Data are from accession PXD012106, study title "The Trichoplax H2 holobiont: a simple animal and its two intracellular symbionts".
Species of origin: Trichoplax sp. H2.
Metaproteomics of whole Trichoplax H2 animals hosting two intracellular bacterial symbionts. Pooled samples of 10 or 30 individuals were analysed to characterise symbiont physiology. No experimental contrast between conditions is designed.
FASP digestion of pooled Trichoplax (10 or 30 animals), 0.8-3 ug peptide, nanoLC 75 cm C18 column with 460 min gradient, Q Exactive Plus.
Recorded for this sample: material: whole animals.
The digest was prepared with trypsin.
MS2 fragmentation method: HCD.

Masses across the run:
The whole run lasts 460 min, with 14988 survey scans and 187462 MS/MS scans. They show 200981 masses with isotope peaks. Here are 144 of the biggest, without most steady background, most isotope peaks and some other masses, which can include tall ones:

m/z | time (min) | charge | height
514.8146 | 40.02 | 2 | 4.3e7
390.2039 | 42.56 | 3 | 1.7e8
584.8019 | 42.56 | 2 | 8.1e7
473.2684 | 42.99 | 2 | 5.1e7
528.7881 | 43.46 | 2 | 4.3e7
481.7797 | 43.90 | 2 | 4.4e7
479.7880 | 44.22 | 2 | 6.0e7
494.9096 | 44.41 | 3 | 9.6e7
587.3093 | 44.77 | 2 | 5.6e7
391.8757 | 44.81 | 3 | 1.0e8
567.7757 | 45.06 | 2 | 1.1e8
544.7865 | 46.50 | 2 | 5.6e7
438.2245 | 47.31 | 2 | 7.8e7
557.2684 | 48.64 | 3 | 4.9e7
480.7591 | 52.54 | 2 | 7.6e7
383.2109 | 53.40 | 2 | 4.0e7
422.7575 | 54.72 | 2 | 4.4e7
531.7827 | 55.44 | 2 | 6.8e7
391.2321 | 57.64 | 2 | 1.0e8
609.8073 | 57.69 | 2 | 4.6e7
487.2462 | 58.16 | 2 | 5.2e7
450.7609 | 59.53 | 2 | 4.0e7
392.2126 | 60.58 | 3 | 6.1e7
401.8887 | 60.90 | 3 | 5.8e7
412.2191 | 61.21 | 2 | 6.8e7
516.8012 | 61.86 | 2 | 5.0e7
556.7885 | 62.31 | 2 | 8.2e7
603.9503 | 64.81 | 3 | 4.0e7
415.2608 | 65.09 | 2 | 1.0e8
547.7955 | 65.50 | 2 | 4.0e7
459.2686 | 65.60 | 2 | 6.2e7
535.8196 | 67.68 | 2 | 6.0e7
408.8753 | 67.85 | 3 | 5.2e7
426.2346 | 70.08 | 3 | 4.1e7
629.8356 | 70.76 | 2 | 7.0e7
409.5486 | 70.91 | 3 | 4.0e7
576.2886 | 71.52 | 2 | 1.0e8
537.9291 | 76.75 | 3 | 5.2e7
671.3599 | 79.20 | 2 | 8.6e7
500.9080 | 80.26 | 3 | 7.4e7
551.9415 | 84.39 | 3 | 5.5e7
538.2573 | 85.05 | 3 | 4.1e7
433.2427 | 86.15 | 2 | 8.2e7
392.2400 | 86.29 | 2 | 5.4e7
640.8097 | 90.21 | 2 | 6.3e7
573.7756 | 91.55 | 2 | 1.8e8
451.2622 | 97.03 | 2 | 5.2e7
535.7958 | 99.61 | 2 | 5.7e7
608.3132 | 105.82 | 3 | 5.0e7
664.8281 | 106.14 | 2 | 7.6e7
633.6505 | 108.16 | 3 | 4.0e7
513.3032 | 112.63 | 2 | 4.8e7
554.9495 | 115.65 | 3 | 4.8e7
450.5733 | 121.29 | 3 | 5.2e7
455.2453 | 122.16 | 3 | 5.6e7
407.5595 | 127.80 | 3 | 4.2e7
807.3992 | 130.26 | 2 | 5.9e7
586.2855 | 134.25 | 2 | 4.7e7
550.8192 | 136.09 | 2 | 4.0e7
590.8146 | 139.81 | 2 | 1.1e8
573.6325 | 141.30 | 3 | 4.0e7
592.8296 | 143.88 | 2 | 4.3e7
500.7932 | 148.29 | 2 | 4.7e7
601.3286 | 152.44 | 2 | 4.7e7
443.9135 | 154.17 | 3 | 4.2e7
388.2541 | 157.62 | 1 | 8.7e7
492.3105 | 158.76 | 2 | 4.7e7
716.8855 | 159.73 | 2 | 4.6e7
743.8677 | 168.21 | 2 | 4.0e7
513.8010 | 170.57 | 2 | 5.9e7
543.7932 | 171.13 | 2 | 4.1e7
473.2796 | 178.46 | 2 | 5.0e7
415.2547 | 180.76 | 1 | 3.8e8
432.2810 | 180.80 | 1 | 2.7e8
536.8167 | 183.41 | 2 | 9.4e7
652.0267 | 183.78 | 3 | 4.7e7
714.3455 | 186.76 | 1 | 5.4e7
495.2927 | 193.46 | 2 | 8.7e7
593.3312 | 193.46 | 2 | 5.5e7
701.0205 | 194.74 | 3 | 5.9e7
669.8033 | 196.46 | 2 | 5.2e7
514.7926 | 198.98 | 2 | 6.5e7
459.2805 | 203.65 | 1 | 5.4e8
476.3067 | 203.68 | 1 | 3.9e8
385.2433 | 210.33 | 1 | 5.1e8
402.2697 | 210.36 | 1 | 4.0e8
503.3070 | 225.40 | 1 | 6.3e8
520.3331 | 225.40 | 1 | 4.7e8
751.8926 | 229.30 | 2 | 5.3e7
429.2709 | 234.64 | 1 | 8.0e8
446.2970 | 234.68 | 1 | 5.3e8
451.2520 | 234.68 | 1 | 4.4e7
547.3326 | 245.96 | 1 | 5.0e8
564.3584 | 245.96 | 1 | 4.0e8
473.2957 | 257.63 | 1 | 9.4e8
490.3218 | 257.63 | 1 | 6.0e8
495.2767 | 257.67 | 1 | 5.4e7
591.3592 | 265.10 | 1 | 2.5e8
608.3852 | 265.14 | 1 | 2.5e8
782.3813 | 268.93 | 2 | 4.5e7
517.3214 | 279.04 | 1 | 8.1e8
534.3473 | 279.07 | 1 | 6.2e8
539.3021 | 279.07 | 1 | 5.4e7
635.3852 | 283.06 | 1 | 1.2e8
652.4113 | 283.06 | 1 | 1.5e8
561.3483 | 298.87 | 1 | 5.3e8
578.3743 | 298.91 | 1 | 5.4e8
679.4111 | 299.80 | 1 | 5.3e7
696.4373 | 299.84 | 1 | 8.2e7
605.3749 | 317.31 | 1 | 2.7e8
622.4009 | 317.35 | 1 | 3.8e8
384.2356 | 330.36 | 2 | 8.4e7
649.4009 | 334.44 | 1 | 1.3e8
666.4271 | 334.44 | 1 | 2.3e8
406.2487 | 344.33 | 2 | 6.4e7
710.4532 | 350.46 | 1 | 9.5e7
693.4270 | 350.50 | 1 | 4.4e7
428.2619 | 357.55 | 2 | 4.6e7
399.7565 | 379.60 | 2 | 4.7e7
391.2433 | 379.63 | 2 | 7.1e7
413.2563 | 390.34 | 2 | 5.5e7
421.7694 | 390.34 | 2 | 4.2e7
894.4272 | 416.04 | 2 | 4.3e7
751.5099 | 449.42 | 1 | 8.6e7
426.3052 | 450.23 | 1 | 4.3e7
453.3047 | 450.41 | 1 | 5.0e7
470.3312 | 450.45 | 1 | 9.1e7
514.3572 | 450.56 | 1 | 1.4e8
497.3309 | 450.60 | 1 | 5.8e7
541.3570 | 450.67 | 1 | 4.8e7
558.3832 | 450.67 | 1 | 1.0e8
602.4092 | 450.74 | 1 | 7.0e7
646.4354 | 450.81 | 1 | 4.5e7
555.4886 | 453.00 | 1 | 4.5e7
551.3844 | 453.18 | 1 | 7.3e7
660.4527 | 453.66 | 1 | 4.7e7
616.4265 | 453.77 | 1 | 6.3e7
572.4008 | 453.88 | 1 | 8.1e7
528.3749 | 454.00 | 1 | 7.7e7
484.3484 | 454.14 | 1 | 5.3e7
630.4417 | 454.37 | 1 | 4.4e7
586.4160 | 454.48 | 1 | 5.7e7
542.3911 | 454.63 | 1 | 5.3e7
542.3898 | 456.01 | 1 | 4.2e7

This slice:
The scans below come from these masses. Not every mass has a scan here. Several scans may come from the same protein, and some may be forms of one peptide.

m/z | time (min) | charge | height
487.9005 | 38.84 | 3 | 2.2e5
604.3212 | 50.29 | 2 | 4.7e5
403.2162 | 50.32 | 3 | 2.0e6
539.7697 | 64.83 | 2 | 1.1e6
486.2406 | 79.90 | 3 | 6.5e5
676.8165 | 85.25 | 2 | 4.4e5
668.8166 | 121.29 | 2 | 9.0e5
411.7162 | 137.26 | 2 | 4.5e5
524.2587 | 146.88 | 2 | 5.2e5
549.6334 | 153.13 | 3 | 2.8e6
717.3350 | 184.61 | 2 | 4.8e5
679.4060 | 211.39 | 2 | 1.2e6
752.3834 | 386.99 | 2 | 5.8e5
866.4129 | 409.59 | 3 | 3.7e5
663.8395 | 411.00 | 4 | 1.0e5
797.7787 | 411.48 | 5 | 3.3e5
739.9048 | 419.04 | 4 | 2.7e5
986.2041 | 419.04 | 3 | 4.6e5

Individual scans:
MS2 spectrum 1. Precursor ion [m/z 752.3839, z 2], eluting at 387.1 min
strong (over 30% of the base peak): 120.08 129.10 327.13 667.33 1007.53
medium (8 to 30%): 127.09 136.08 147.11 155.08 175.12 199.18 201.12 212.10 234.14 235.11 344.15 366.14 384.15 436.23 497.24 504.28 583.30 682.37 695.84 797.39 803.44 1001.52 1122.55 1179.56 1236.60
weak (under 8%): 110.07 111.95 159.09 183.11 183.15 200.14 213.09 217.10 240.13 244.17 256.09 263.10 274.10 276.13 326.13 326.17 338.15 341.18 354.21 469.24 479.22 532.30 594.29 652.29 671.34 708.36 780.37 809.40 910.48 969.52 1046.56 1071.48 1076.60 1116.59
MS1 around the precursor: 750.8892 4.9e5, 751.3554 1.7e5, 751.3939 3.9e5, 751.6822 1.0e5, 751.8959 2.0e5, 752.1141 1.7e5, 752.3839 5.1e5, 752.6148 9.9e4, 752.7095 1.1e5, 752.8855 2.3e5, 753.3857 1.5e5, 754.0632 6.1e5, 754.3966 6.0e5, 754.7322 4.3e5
Labelled peaks:
175.12 → y1 +R
436.23 → y3 +FN
583.30 → y4 +F
682.37 → y5 +V
797.39 → y6 +D
910.48 → y7 +I
1007.53 → y8 +P
504.28 → y8 2+
1122.55 → y9 +D
1179.56 → y10 +G
1236.60 → y11 +G
667.33 → y12 2+ +P
695.84 → y13 2+ +G
497.24 → b6
594.29 → b7 +P
780.37 → y6-NH3
479.22 → b6-H2O
469.24 → a6
127.09 → internal GP-CO
155.08 → internal GP
212.10 → internal GPG
213.09 → internal DP
326.17 → internal DPI
327.13 → internal PGGD
120.08 → imm(F)
Top hit: LGPGGDPIDVFFNR 99%
From: Flavin-containing monooxygenase (TRIADDRAFT_50681, B3S5B7, Trichoplax adhaerens)

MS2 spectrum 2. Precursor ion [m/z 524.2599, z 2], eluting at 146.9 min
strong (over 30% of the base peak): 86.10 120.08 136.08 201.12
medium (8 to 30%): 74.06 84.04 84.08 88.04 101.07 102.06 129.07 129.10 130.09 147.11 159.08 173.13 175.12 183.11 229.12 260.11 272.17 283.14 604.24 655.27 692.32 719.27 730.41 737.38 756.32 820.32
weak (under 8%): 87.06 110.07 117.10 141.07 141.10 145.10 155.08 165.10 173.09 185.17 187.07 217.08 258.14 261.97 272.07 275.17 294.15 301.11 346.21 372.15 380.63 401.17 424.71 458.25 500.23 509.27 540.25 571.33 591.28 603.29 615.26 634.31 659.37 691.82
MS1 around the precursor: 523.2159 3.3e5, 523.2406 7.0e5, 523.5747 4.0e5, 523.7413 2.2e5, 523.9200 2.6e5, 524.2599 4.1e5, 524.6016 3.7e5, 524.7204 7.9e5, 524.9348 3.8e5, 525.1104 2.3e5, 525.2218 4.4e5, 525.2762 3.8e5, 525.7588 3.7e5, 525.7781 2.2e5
Labelled peaks:
147.11 → y1 +K
275.17 → y2 +Q
346.21 → y3 +A
509.27 → y4 +Y
737.38 → y6 +DL
129.10 → y1-H2O
130.09 → y1-NH3
258.14 → y2-NH3
283.14 → a2
84.04 → imm(Q-NH3)
84.08 → imm(K-NH3)
86.10 → imm(L/I)
88.04 → imm(D)
101.07 → imm(Q)
120.08 → imm(F)
136.08 → imm(Y)
Top hit: YFDLYAQK 99%
From: Flavin-containing monooxygenase (TRIADDRAFT_50681, B3S5B7, Trichoplax adhaerens)

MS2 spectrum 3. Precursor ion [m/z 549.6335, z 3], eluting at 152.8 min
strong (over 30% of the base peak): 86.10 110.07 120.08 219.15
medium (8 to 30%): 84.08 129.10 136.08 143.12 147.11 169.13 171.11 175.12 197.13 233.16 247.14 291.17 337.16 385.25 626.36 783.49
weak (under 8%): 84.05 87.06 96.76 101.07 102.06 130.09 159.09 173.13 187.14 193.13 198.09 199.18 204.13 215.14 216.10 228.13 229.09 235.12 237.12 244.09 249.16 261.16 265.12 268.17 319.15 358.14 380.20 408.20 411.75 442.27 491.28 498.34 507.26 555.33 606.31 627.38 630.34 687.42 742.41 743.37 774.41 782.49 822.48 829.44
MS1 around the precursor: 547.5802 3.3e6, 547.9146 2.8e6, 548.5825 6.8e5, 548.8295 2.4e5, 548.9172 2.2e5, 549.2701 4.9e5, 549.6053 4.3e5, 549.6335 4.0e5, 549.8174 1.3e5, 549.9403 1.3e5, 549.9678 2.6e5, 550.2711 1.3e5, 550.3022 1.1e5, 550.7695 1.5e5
Labelled peaks:
175.12 → y1 +R
385.25 → y3 +PI
193.13 → y3 2+
498.34 → y4 +L
627.38 → y5 +E
742.41 → y6 +D
829.44 → y7 +S
774.41 → y14 2+
171.11 → b2 +VA
507.26 → b5 +AQH
630.34 → y11-H2O 2+
143.12 → a2
337.16 → internal AQH
408.20 → internal AAQH
84.05 → imm(E-H2O)
86.10 → imm(L/I)
101.07 → imm(Q)
102.06 → imm(E)
110.07 → imm(H)
Top hit: VAAQHPTISDELPIR 99%
From: Flavin-containing monooxygenase (TRIADDRAFT_50681, B3S5B7, Trichoplax adhaerens)

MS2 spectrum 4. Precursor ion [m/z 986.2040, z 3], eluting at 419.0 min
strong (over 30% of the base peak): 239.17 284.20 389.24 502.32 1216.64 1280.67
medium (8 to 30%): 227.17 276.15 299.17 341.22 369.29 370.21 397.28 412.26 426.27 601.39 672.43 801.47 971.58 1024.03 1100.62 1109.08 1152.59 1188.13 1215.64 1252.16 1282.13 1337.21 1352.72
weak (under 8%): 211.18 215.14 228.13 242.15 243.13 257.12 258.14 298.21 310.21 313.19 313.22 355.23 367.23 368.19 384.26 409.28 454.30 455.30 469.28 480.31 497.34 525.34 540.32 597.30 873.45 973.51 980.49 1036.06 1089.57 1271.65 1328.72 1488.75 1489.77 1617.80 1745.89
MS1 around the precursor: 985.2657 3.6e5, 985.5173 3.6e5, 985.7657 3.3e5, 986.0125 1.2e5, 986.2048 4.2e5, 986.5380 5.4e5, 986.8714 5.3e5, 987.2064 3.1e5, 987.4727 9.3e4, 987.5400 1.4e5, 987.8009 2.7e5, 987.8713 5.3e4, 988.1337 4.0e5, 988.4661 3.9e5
Labelled peaks:
276.15 → y2 +EK
389.24 → y3 +L
502.32 → y4 +I
601.39 → y5 +V
672.43 → y6 +A
801.47 → y7 +E
971.58 → y9 +GI
1100.62 → y10 +E
1215.64 → y11 +D
1328.72 → y12 +L
1488.75 → y13 +C[Carbamidomethyl]
1617.80 → y14 +E
1745.89 → y15 +K
873.45 → y15 2+
973.51 → y17 2+ +SL
1024.03 → y18 2+ +T
1109.08 → y20 2+ +GL
1152.59 → y21 2+ +S
1188.13 → y22 2+ +A
1216.64 → y23 2+ +G
1252.16 → y24 2+ +A
1280.67 → y25 2+ +G
1337.21 → y26 2+ +I
284.20 → b3 +VAI
397.28 → b4 +I
454.30 → b5 +G
525.34 → b6 +A
258.14 → y2-H2O
1271.65 → y25-H2O 2+
369.29 → a4
497.34 → a6
215.14 → internal LT
227.17 → internal II
242.15 → internal IGA
243.13 → internal IE
257.12 → internal GAGA
298.21 → internal AII
299.17 → internal IGAG
355.23 → internal AIIG
Top hit: VAIIGAGASGLTSLKEC[Carbamidomethyl]LDEGIEAVILEK 99%
From: Flavin-containing monooxygenase (TRIADDRAFT_50681, B3S5B7, Trichoplax adhaerens)

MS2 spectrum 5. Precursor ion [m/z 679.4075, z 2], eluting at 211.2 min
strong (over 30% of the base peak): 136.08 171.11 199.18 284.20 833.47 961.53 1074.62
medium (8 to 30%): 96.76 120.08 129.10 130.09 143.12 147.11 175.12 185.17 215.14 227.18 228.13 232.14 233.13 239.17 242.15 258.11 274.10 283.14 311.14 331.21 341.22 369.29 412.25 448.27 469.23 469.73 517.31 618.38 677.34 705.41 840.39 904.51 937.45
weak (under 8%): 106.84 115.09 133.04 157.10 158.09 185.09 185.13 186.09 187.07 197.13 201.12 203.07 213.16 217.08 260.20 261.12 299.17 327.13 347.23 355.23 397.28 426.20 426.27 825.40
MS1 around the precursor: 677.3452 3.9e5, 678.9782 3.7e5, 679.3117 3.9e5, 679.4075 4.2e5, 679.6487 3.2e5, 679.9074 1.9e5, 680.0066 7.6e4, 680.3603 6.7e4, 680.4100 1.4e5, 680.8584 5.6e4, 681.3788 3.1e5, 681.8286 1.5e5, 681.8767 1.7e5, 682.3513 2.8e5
Labelled peaks:
147.11 → y1 +K
260.20 → y2 +L
347.23 → y3 +S
448.27 → y4 +T
618.38 → y6 +GL
705.41 → y7 +S
833.47 → y9 +GA
904.51 → y10 +A
961.53 → y11 +G
1074.62 → y12 +I
171.11 → b2 +VA
284.20 → b3 +I
397.28 → b4 +I
129.10 → y1-H2O
130.09 → y1-NH3
143.12 → a2
369.29 → a4
185.13 → internal AI
186.09 → internal GAG
197.13 → internal LT-H2O
199.18 → internal II-CO
201.12 → internal SL
215.14 → internal LT
227.18 → internal II
242.15 → internal IGA
299.17 → internal IGAG
355.23 → internal AIIG
Top hit: VAIIGAGASGLTSLK 99%
From: Flavin-containing monooxygenase (TRIADDRAFT_50681, B3S5B7, Trichoplax adhaerens)
Apparently also in the isolation window: YFSEGAVAADSPYC[Carbamidomethyl]SVVGR [z=3] - y1 175.12, y2 232.14, b2 311.14, y3 331.21, y5 517.31, y6 677.34, y8 937.45

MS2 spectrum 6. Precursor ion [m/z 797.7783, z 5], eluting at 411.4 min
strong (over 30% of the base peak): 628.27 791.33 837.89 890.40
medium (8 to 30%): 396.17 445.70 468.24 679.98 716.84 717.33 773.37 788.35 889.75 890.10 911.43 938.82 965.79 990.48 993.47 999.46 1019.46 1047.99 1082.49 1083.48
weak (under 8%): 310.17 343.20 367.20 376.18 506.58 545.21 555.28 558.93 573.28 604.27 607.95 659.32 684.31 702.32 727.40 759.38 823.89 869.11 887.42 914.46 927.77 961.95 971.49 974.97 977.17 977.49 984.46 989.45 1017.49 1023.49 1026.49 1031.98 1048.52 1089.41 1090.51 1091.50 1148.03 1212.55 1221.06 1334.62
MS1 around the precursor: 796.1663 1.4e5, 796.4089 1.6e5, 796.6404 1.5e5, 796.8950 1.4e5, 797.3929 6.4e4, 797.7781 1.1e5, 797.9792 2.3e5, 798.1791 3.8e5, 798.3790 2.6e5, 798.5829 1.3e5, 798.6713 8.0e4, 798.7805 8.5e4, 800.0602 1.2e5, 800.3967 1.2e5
Labelled peaks:
310.17 → y2 +YK
367.20 → y3 +G
468.24 → y4 +T
628.27 → y5 +C[Carbamidomethyl]
791.33 → y6 +Y
396.17 → y6 2+
890.40 → y7 +V
445.70 → y7 2+
1090.51 → y9 +TV
717.33 → y12 2+ +DID
1031.98 → y18 2+
1082.49 → y19 2+ +T
1334.62 → y23 2+
343.20 → b3 +VKD
659.32 → b11 2+
716.84 → b12 2+ +D
773.37 → b13 2+ +I
837.89 → b14 2+ +E
558.93 → b14 3+
911.43 → b15 2+ +F
607.95 → b15 3+
961.95 → b16 2+ +T
1019.46 → b17 2+ +D
679.98 → b17 3+
1091.50 → b19 2+ +GS
1148.03 → b20 2+ +I
1212.55 → b21 2+ +E
889.75 → b23 3+ +KD
965.79 → b25 3+ +ID
999.46 → b26 3+ +T
Top hit: VKDNIAC[Carbamidomethyl]LHEHDIEFTDGSIEKDIDTVVYC[Carbamidomethyl]TGYK 99%
From: Flavin-containing monooxygenase (TRIADDRAFT_50681, B3S5B7, Trichoplax adhaerens)

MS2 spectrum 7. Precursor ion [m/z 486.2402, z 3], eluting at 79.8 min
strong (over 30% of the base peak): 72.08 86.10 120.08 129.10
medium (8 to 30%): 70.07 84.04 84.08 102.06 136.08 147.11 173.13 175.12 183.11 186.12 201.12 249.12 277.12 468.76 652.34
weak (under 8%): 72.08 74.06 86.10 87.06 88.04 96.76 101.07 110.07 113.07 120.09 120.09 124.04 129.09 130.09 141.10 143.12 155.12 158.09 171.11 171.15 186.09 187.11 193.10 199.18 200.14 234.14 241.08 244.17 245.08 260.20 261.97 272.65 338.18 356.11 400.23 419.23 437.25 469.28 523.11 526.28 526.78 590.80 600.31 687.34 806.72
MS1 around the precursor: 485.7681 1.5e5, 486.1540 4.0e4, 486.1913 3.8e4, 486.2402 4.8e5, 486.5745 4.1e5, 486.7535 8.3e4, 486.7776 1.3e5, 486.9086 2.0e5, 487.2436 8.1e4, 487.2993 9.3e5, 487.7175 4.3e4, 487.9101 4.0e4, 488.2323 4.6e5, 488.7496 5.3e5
Labelled peaks:
175.12 → y1 +R
338.18 → y2 +Y
437.25 → y3 +V
652.34 → y6 +GGT
419.23 → y8 2+ +GK
468.76 → y9 2+ +V
526.28 → y10 2+ +D
590.80 → y11 2+ +E
277.12 → b2 +FE
158.09 → y1-NH3
249.12 → a2
173.13 → internal TV-CO
183.11 → internal TV-H2O
186.12 → internal GK
201.12 → internal TV
245.08 → internal ED
72.08 → imm(V)
74.06 → imm(T)
84.04 → imm(E-H2O)
84.08 → imm(K-NH3)
88.04 → imm(D)
102.06 → imm(E)
120.08 → imm(F)
136.08 → imm(Y)
526.78 → y10 2+ isotope
Top hit: FEEDVGKGGTVYR 99%
From: Flavin-containing monooxygenase (TRIADDRAFT_50681, B3S5B7, Trichoplax adhaerens)

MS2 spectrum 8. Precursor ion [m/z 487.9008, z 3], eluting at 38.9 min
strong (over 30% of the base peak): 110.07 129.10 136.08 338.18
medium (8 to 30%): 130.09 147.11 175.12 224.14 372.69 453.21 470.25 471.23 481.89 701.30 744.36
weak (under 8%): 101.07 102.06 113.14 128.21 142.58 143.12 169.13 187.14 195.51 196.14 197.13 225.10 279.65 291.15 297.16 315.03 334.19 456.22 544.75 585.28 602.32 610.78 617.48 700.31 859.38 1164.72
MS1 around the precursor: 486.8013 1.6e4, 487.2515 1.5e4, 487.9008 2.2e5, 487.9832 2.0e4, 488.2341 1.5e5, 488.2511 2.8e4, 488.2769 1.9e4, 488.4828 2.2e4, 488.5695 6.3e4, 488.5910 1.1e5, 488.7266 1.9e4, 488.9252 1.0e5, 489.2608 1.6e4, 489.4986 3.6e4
Labelled peaks:
175.12 → y1 +R
338.18 → y2 +Y
453.21 → y3 +D
291.15 → y4 2+ +K
744.36 → y5 +Y
372.69 → y5 2+
859.38 → y6 +D
610.78 → y9 2+ +HSH
224.14 → b2-H2O
585.28 → b5-H2O
700.31 → b6-H2O
701.30 → b6-NH3
101.07 → a1
481.89 → p-H2O 3+
225.10 → internal HS
110.07 → imm(H)
136.08 → imm(Y)
Top hit: QLHSHDYKDYR 99%
From: Flavin-containing monooxygenase (TRIADDRAFT_50681, B3S5B7, Trichoplax adhaerens)

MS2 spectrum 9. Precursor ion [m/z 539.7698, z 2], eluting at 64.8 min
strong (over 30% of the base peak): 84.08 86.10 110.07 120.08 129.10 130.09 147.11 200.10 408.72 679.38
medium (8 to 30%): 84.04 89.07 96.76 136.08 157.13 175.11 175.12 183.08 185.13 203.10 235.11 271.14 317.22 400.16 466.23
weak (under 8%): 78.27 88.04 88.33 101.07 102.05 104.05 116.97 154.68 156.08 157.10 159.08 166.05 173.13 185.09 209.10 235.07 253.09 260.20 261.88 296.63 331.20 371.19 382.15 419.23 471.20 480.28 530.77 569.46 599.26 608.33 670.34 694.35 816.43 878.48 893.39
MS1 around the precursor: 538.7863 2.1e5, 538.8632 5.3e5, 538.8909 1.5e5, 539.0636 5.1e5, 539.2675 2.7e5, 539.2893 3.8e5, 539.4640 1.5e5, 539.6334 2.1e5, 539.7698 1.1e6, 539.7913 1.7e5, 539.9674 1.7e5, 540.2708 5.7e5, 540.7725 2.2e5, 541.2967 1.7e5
Labelled peaks:
147.11 → y1 +K
260.20 → y2 +L
317.22 → y3 +G
480.28 → y4 +Y
608.33 → y5 +Q
679.38 → y6 +A
816.43 → y7 +H
408.72 → y7 2+
466.23 → y8 2+ +D
400.16 → b3 +FDH
471.20 → b4 +A
599.26 → b5 +Q
129.10 → y1-H2O
130.09 → y1-NH3
382.15 → b3-H2O
235.11 → a2
530.77 → p-H2O 2+
200.10 → internal AQ
209.10 → internal HA
253.09 → internal DH
84.04 → imm(Q-NH3)
84.08 → imm(K-NH3)
86.10 → imm(L/I)
88.04 → imm(D)
101.07 → imm(Q)
110.07 → imm(H)
120.08 → imm(F)
136.08 → imm(Y)
Top hit: FDHAQYGLK 99%
From: Flavin-containing monooxygenase (TRIADDRAFT_50681, B3S5B7, Trichoplax adhaerens)

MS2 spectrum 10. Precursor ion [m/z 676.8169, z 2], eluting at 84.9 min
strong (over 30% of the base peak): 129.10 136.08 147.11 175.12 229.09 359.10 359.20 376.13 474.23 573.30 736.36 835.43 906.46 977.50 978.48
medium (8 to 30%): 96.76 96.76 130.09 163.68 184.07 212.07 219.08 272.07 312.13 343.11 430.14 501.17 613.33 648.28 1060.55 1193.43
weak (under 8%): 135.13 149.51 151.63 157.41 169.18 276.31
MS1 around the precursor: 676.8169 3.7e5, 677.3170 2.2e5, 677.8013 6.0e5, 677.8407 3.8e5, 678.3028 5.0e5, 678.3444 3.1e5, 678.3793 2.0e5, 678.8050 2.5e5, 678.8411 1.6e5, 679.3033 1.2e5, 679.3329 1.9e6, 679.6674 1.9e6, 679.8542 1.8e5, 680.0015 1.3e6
Labelled peaks:
175.12 → y1 +R
359.20 → y3 +SP
474.23 → y4 +D
573.30 → y5 +V
736.36 → y6 +Y
835.43 → y7 +V
906.46 → y8 +A
977.50 → y9 +A
229.09 → b2 +NN
376.13 → b3 +M[Oxidation]
1060.55 → y10-CH4SO
212.07 → b2-NH3
312.13 → b3-CH4SO
359.10 → b3-NH3
430.14 → b4-NH3
501.17 → b5-NH3
219.08 → internal M[Oxidation]A
136.08 → imm(Y)
Top hit: NNM[Oxidation]AAVYVDSPR 99%
From: Flavin-containing monooxygenase (TRIADDRAFT_50681, B3S5B7, Trichoplax adhaerens)

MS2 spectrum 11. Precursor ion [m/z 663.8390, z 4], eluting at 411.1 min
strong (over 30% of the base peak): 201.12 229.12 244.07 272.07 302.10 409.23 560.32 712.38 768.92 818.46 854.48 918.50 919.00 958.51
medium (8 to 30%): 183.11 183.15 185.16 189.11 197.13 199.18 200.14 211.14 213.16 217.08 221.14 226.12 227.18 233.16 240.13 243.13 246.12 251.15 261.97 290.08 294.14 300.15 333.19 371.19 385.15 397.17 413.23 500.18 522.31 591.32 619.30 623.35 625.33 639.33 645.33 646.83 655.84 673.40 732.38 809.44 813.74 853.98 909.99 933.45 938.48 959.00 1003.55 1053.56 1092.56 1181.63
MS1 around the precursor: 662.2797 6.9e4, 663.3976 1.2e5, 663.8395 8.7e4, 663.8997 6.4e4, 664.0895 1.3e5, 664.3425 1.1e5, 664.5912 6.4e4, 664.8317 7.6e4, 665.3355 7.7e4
Labelled peaks:
333.19 → y2 +WK
560.32 → y5 +GGL
673.40 → y6 +I
1181.63 → y10
591.32 → y10 2+
655.84 → y11 2+ +E
712.38 → y12 2+ +L
768.92 → y13 2+ +I
818.46 → y14 2+ +V
853.98 → y15 2+ +A
918.50 → y16 2+ +E
1003.55 → y18 2+ +GI
290.08 → b2 +EC[Carbamidomethyl]
646.83 → y11-H2O 2+
909.99 → y16-NH3 2+
272.07 → b2-H2O
385.15 → b3-H2O
500.18 → b4-H2O
300.15 → internal EGI
302.10 → internal DEG
371.19 → internal GIEA
413.23 → internal IEAV
919.00 → y16 2+ isotope
Top hit: EC[Carbamidomethyl]LDEGIEAVILEKENHIGGLWK 99%
From: Flavin-containing monooxygenase (TRIADDRAFT_50681, B3S5B7, Trichoplax adhaerens)

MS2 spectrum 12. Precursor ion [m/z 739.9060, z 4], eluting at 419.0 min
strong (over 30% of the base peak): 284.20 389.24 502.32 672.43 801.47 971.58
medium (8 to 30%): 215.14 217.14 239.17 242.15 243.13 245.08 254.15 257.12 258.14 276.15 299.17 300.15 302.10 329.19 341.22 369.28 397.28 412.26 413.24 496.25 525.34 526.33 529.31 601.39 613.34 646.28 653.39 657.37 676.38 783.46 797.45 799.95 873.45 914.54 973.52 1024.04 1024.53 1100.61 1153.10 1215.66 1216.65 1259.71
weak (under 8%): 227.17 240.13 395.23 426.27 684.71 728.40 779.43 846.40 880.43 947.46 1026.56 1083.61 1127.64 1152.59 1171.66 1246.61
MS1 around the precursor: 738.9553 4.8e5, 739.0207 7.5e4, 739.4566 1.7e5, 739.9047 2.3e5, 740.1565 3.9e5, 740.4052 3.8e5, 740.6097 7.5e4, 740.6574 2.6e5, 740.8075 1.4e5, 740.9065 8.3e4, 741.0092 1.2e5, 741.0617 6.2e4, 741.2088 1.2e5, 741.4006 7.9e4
The same neutral mass as scan 4, at another charge and at about the same time. The peaks in common include scan 4's y5, y6, y7, y9, y10, y15 2+, y17 2+ and y21 2+.
Labelled peaks:
276.15 → y2 +EK
389.24 → y3 +L
502.32 → y4 +I
601.39 → y5 +V
672.43 → y6 +A
801.47 → y7 +E
914.54 → y8 +I
971.58 → y9 +G
1100.61 → y10 +E
873.45 → y15 2+
973.52 → y17 2+ +SL
1152.59 → y21 2+
284.20 → b3 +VAI
397.28 → b4 +I
525.34 → b6 +GA
653.39 → b8 +GA
797.45 → b10 +SG
258.14 → y2-H2O
783.46 → y7-H2O
779.43 → b10-H2O
369.28 → a4
215.14 → internal LT
227.17 → internal II
242.15 → internal IGA
243.13 → internal IE
245.08 → internal DE
257.12 → internal GAGA
299.17 → internal IGAG
300.15 → internal EGI
302.10 → internal DEG
413.24 → internal IEAV
1153.10 → y21 2+ isotope
Top hit: VAIIGAGASGLTSLKEC[Carbamidomethyl]LDEGIEAVILEK 99%
From: Flavin-containing monooxygenase (TRIADDRAFT_50681, B3S5B7, Trichoplax adhaerens)

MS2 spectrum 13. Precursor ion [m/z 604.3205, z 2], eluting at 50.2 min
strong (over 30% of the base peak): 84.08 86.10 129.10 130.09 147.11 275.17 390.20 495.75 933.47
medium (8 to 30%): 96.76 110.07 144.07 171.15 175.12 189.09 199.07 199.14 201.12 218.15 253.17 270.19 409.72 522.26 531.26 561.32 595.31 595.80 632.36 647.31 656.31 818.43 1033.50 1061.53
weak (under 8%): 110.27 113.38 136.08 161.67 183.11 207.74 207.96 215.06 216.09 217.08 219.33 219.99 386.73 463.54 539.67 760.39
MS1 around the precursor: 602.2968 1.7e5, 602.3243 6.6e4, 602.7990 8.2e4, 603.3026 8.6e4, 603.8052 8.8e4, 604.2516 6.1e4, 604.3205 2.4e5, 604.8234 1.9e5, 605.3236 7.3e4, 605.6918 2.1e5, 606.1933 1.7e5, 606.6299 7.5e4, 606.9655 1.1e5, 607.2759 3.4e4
Labelled peaks:
147.11 → y1 +K
218.15 → y2 +A
275.17 → y3 +G
390.20 → y4 +D
647.31 → y6 +AW
270.19 → b2 +LR
561.32 → b5 +GPH
632.36 → b6 +A
818.43 → b7 +W
409.72 → b7 2+
933.47 → b8 +D
495.75 → b9 2+ +G
1061.53 → b10 +A
531.26 → b10 2+
129.10 → y1-H2O
130.09 → y1-NH3
201.12 → y2-NH3
253.17 → b2-NH3
522.26 → b10-H2O 2+
595.31 → p-H2O 2+
595.80 → p-NH3 2+
84.08 → imm(K-NH3)
86.10 → imm(L/I)
110.07 → imm(H)
Top hit: LRGPHAWDGAK 99%
From: Flavin-containing monooxygenase (TRIADDRAFT_50681, B3S5B7, Trichoplax adhaerens)

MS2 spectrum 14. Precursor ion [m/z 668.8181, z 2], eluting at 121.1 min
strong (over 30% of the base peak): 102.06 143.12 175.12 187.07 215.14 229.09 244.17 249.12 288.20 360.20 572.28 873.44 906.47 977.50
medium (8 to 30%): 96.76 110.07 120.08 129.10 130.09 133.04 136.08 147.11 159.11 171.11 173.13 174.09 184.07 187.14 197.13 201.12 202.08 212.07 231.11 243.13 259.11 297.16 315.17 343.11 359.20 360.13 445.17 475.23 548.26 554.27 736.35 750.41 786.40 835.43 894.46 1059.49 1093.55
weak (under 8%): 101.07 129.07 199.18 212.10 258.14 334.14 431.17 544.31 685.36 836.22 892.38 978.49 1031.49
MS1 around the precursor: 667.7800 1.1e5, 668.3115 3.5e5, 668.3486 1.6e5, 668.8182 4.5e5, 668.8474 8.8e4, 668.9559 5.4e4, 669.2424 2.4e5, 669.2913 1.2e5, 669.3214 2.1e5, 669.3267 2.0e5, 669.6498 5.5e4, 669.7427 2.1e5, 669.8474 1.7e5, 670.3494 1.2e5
Compared with scan 10, the neutral mass is about 16.00 Da lighter. Shared peaks include scan 10's b2, y1, y3, y6, y7, y8 and y9. Moved by the same mass: scan 10's b3 to 360.13.
Labelled peaks:
175.12 → y1 +R
359.20 → y3 +SP
736.35 → y6 +YVD
835.43 → y7 +V
906.47 → y8 +A
977.50 → y9 +A
229.09 → b2 +NN
360.13 → b3 +M
431.17 → b4 +A
212.07 → b2-NH3
343.11 → b3-NH3
136.08 → imm(Y)
Top hit: NNMAAVYVDSPR 99%
From: Flavin-containing monooxygenase (TRIADDRAFT_50681, B3S5B7, Trichoplax adhaerens)

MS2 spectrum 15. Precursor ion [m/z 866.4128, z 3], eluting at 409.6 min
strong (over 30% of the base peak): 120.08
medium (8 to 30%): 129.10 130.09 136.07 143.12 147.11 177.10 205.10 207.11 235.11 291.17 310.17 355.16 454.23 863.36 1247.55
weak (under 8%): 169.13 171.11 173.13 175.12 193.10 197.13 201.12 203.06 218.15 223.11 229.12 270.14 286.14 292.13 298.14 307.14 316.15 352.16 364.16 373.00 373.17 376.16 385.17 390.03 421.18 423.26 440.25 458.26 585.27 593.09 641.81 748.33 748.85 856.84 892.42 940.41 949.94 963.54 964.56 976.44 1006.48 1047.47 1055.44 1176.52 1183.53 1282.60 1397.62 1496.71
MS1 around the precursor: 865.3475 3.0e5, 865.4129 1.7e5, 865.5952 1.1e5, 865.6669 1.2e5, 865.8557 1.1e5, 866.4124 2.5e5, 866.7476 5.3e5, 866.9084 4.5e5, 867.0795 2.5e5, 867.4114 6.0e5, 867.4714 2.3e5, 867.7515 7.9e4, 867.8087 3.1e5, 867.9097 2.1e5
Labelled peaks:
147.11 → y1 +K
310.17 → y2 +Y
423.26 → y3 +L
940.41 → y7
1055.44 → y8 +D
1183.53 → y9 +K
1282.60 → y10 +V
641.81 → y10 2+
1397.62 → y11 +D
1496.71 → y12 +V
748.85 → y12 2+
892.42 → y15 2+ +SSI
949.94 → y16 2+ +D
1006.48 → y17 2+ +L
205.10 → b2 +FG
352.16 → b3 +F
129.10 → y1-H2O
130.09 → y1-NH3
421.18 → b4-H2O
177.10 → a2
173.13 → internal SI-CO
201.12 → internal SI
203.06 → internal DS
207.11 → internal FS-CO
229.12 → internal LD
235.11 → internal FS
292.13 → internal GFS
298.14 → internal LDS-H2O
316.15 → internal LDS
120.08 → imm(F)
136.07 → imm(Y)
Top hit: FGFSFLDSSIVDVKDNQC[Carbamidomethyl]DLYK 99%
From: Flavin-containing monooxygenase (TRIADDRAFT_50681, B3S5B7, Trichoplax adhaerens)
Apparently also in the isolation window: GLDSIAEAIDYMYSGK [z=2] - b2 171.11, b3 286.14, y3 291.17, b4 373.17, y4 454.23, y5 585.27, y6 748.33, y7 863.36, y8 976.44, y9 1047.47, y10 1176.52, y11 1247.55

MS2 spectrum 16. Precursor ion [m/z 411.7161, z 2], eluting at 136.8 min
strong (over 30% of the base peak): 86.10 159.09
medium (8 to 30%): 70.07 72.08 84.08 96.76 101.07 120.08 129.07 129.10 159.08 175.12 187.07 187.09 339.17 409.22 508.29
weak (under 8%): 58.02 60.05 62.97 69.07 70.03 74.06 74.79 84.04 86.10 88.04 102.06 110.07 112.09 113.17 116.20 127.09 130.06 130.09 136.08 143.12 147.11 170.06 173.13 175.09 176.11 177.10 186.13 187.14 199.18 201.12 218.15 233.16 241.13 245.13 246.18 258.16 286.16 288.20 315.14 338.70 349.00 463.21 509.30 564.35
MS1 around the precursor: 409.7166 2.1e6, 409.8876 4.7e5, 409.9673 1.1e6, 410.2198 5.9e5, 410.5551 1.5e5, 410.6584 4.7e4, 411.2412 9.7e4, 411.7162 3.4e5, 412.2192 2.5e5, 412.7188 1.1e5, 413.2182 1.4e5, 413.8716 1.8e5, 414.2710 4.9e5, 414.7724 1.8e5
Labelled peaks:
175.12 → y1 +R
409.22 → y3 +FS
508.29 → y4 +V
129.07 → b2 +GA
315.14 → b3 +W
245.13 → y2-NH3
339.17 → y5-NH3 2+
101.07 → a2
258.16 → internal WV-CO
286.16 → internal WV
60.05 → imm(S)
72.08 → imm(V)
112.09 → imm(R-NH3)
120.08 → imm(F)
159.09 → imm(W)
Top hit: GAWVFSR 75%
From: Flavin-containing monooxygenase (TRIADDRAFT_50681, B3S5B7, Trichoplax adhaerens), if the peptide is right

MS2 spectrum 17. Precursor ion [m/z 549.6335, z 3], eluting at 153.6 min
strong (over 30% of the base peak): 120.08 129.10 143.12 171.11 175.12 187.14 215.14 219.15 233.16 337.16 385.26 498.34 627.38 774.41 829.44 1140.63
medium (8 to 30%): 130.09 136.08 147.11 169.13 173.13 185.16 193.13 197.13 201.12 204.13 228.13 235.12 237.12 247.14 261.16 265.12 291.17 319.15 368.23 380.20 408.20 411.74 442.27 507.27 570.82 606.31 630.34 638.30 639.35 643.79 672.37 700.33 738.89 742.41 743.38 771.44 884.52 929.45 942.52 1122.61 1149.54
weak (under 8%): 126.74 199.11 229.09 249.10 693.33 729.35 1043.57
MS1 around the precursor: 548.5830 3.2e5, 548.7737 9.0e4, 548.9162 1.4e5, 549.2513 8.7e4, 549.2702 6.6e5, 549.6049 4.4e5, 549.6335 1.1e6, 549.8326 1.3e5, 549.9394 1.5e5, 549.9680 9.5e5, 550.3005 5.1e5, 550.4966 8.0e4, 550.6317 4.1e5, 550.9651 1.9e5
Same precursor as scan 3. Shared peaks include scan 3's y1, y3, y3 2+, y4, y5, y6, y7 and y14 2+.
Labelled peaks:
175.12 → y1 +R
385.26 → y3 +PI
193.13 → y3 2+
498.34 → y4 +L
627.38 → y5 +E
742.41 → y6 +D
829.44 → y7 +S
942.52 → y8 +I
1043.57 → y9 +T
1140.63 → y10 +P
570.82 → y10 2+
639.35 → y11 2+ +H
738.89 → y13 2+ +AQ
774.41 → y14 2+ +A
171.11 → b2 +VA
507.27 → b5 +AQH
1149.54 → b11
368.23 → y3-NH3
1122.61 → y10-H2O
630.34 → y11-H2O 2+
143.12 → a2
173.13 → internal IS-CO
187.14 → internal TI-CO
197.13 → internal TI-H2O
199.11 → internal PT
201.12 → internal IS
215.14 → internal TI
235.12 → internal HP
337.16 → internal AQH
408.20 → internal AAQH
Top hit: VAAQHPTISDELPIR 99%
From: Flavin-containing monooxygenase (TRIADDRAFT_50681, B3S5B7, Trichoplax adhaerens)

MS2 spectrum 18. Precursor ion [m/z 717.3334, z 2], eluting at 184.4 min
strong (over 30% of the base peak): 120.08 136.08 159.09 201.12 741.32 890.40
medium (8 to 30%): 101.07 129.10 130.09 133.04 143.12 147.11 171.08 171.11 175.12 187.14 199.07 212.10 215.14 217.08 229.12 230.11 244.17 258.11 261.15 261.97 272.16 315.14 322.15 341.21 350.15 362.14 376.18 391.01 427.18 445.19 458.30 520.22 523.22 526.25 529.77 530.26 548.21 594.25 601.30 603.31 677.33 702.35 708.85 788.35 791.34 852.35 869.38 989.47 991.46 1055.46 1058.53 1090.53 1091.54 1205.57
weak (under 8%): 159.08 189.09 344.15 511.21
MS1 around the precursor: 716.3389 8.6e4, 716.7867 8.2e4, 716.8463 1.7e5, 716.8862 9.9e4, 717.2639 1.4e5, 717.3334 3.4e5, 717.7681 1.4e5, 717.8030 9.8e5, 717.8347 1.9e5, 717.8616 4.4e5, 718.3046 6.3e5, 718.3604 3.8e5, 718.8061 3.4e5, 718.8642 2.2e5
Compared with scan 6, the neutral mass is about 2551.20 Da lighter. The peaks in common include scan 6's y6, y7 and y9.
Labelled peaks:
147.11 → y1 +K
791.34 → y6
890.40 → y7 +V
989.47 → y8 +V
1090.53 → y9 +T
1205.57 → y10 +D
229.12 → b2 +DI
344.15 → b3 +D
445.19 → b4 +T
129.10 → y1-H2O
130.09 → y1-NH3
427.18 → b4-H2O
526.25 → b5-H2O
201.12 → a2
133.04 → imm(C(cam))
136.08 → imm(Y)
1091.54 → y9 isotope
Top hit: DIDTVVYC[Carbamidomethyl]TGYK 99%
From: Flavin-containing monooxygenase (TRIADDRAFT_50681, B3S5B7, Trichoplax adhaerens)
Apparently also in the isolation window: ESYWQFAM[Oxidation]DGGK [z=2] - b2 217.08, y3 261.15, y4 376.18, y5 523.22, y6 594.25, y7 741.32, y8 869.38, y9 1055.46

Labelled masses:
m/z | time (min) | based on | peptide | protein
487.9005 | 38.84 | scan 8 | QLHSHDYKDYR | Flavin-containing monooxygenase (B3S5B7)
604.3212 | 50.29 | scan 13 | LRGPHAWDGAK | Flavin-containing monooxygenase (B3S5B7)
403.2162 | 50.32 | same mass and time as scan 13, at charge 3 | LRGPHAWDGAK | Flavin-containing monooxygenase (B3S5B7)
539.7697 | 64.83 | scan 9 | FDHAQYGLK | Flavin-containing monooxygenase (B3S5B7)
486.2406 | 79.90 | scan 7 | FEEDVGKGGTVYR | Flavin-containing monooxygenase (B3S5B7)
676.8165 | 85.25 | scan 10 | NNM[Oxidation]AAVYVDSPR | Flavin-containing monooxygenase (B3S5B7)
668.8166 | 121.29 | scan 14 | NNMAAVYVDSPR | Flavin-containing monooxygenase (B3S5B7)
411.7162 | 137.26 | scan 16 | GAWVFSR (uncertain) | Flavin-containing monooxygenase (B3S5B7), if the peptide is right
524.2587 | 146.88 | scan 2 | YFDLYAQK | Flavin-containing monooxygenase (B3S5B7)
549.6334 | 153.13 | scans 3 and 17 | VAAQHPTISDELPIR | Flavin-containing monooxygenase (B3S5B7)
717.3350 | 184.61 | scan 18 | DIDTVVYC[Carbamidomethyl]TGYK | Flavin-containing monooxygenase (B3S5B7)
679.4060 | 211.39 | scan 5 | VAIIGAGASGLTSLK | Flavin-containing monooxygenase (B3S5B7)
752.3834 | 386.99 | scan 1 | LGPGGDPIDVFFNR | Flavin-containing monooxygenase (B3S5B7)
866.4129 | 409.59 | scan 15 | FGFSFLDSSIVDVKDNQC[Carbamidomethyl]DLYK | Flavin-containing monooxygenase (B3S5B7)
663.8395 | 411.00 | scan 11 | EC[Carbamidomethyl]LDEGIEAVILEKENHIGGLWK | Flavin-containing monooxygenase (B3S5B7)
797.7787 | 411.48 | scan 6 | VKDNIAC[Carbamidomethyl]LHEHDIEFTDGSIEKDIDTVVYC[Carbamidomethyl]TGYK | Flavin-containing monooxygenase (B3S5B7)
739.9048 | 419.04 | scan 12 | VAIIGAGASGLTSLKEC[Carbamidomethyl]LDEGIEAVILEK | Flavin-containing monooxygenase (B3S5B7)
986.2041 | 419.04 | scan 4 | VAIIGAGASGLTSLKEC[Carbamidomethyl]LDEGIEAVILEK | Flavin-containing monooxygenase (B3S5B7)

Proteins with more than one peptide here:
- Scans 1, 2, 3, 4, 5, 6, 7, 8, 9, 10, 11, 12, 13, 14, 15, 17 and 18: 14 peptides of Flavin-containing monooxygenase (TRIADDRAFT_50681, B3S5B7, Trichoplax adhaerens). These scans cover residues 3-53, 87-94, 169-179, 223-236, 258-266, 271-285, 293-348, 408-419 and 469-479 of its 528 residues. Scan 16 may belong here too.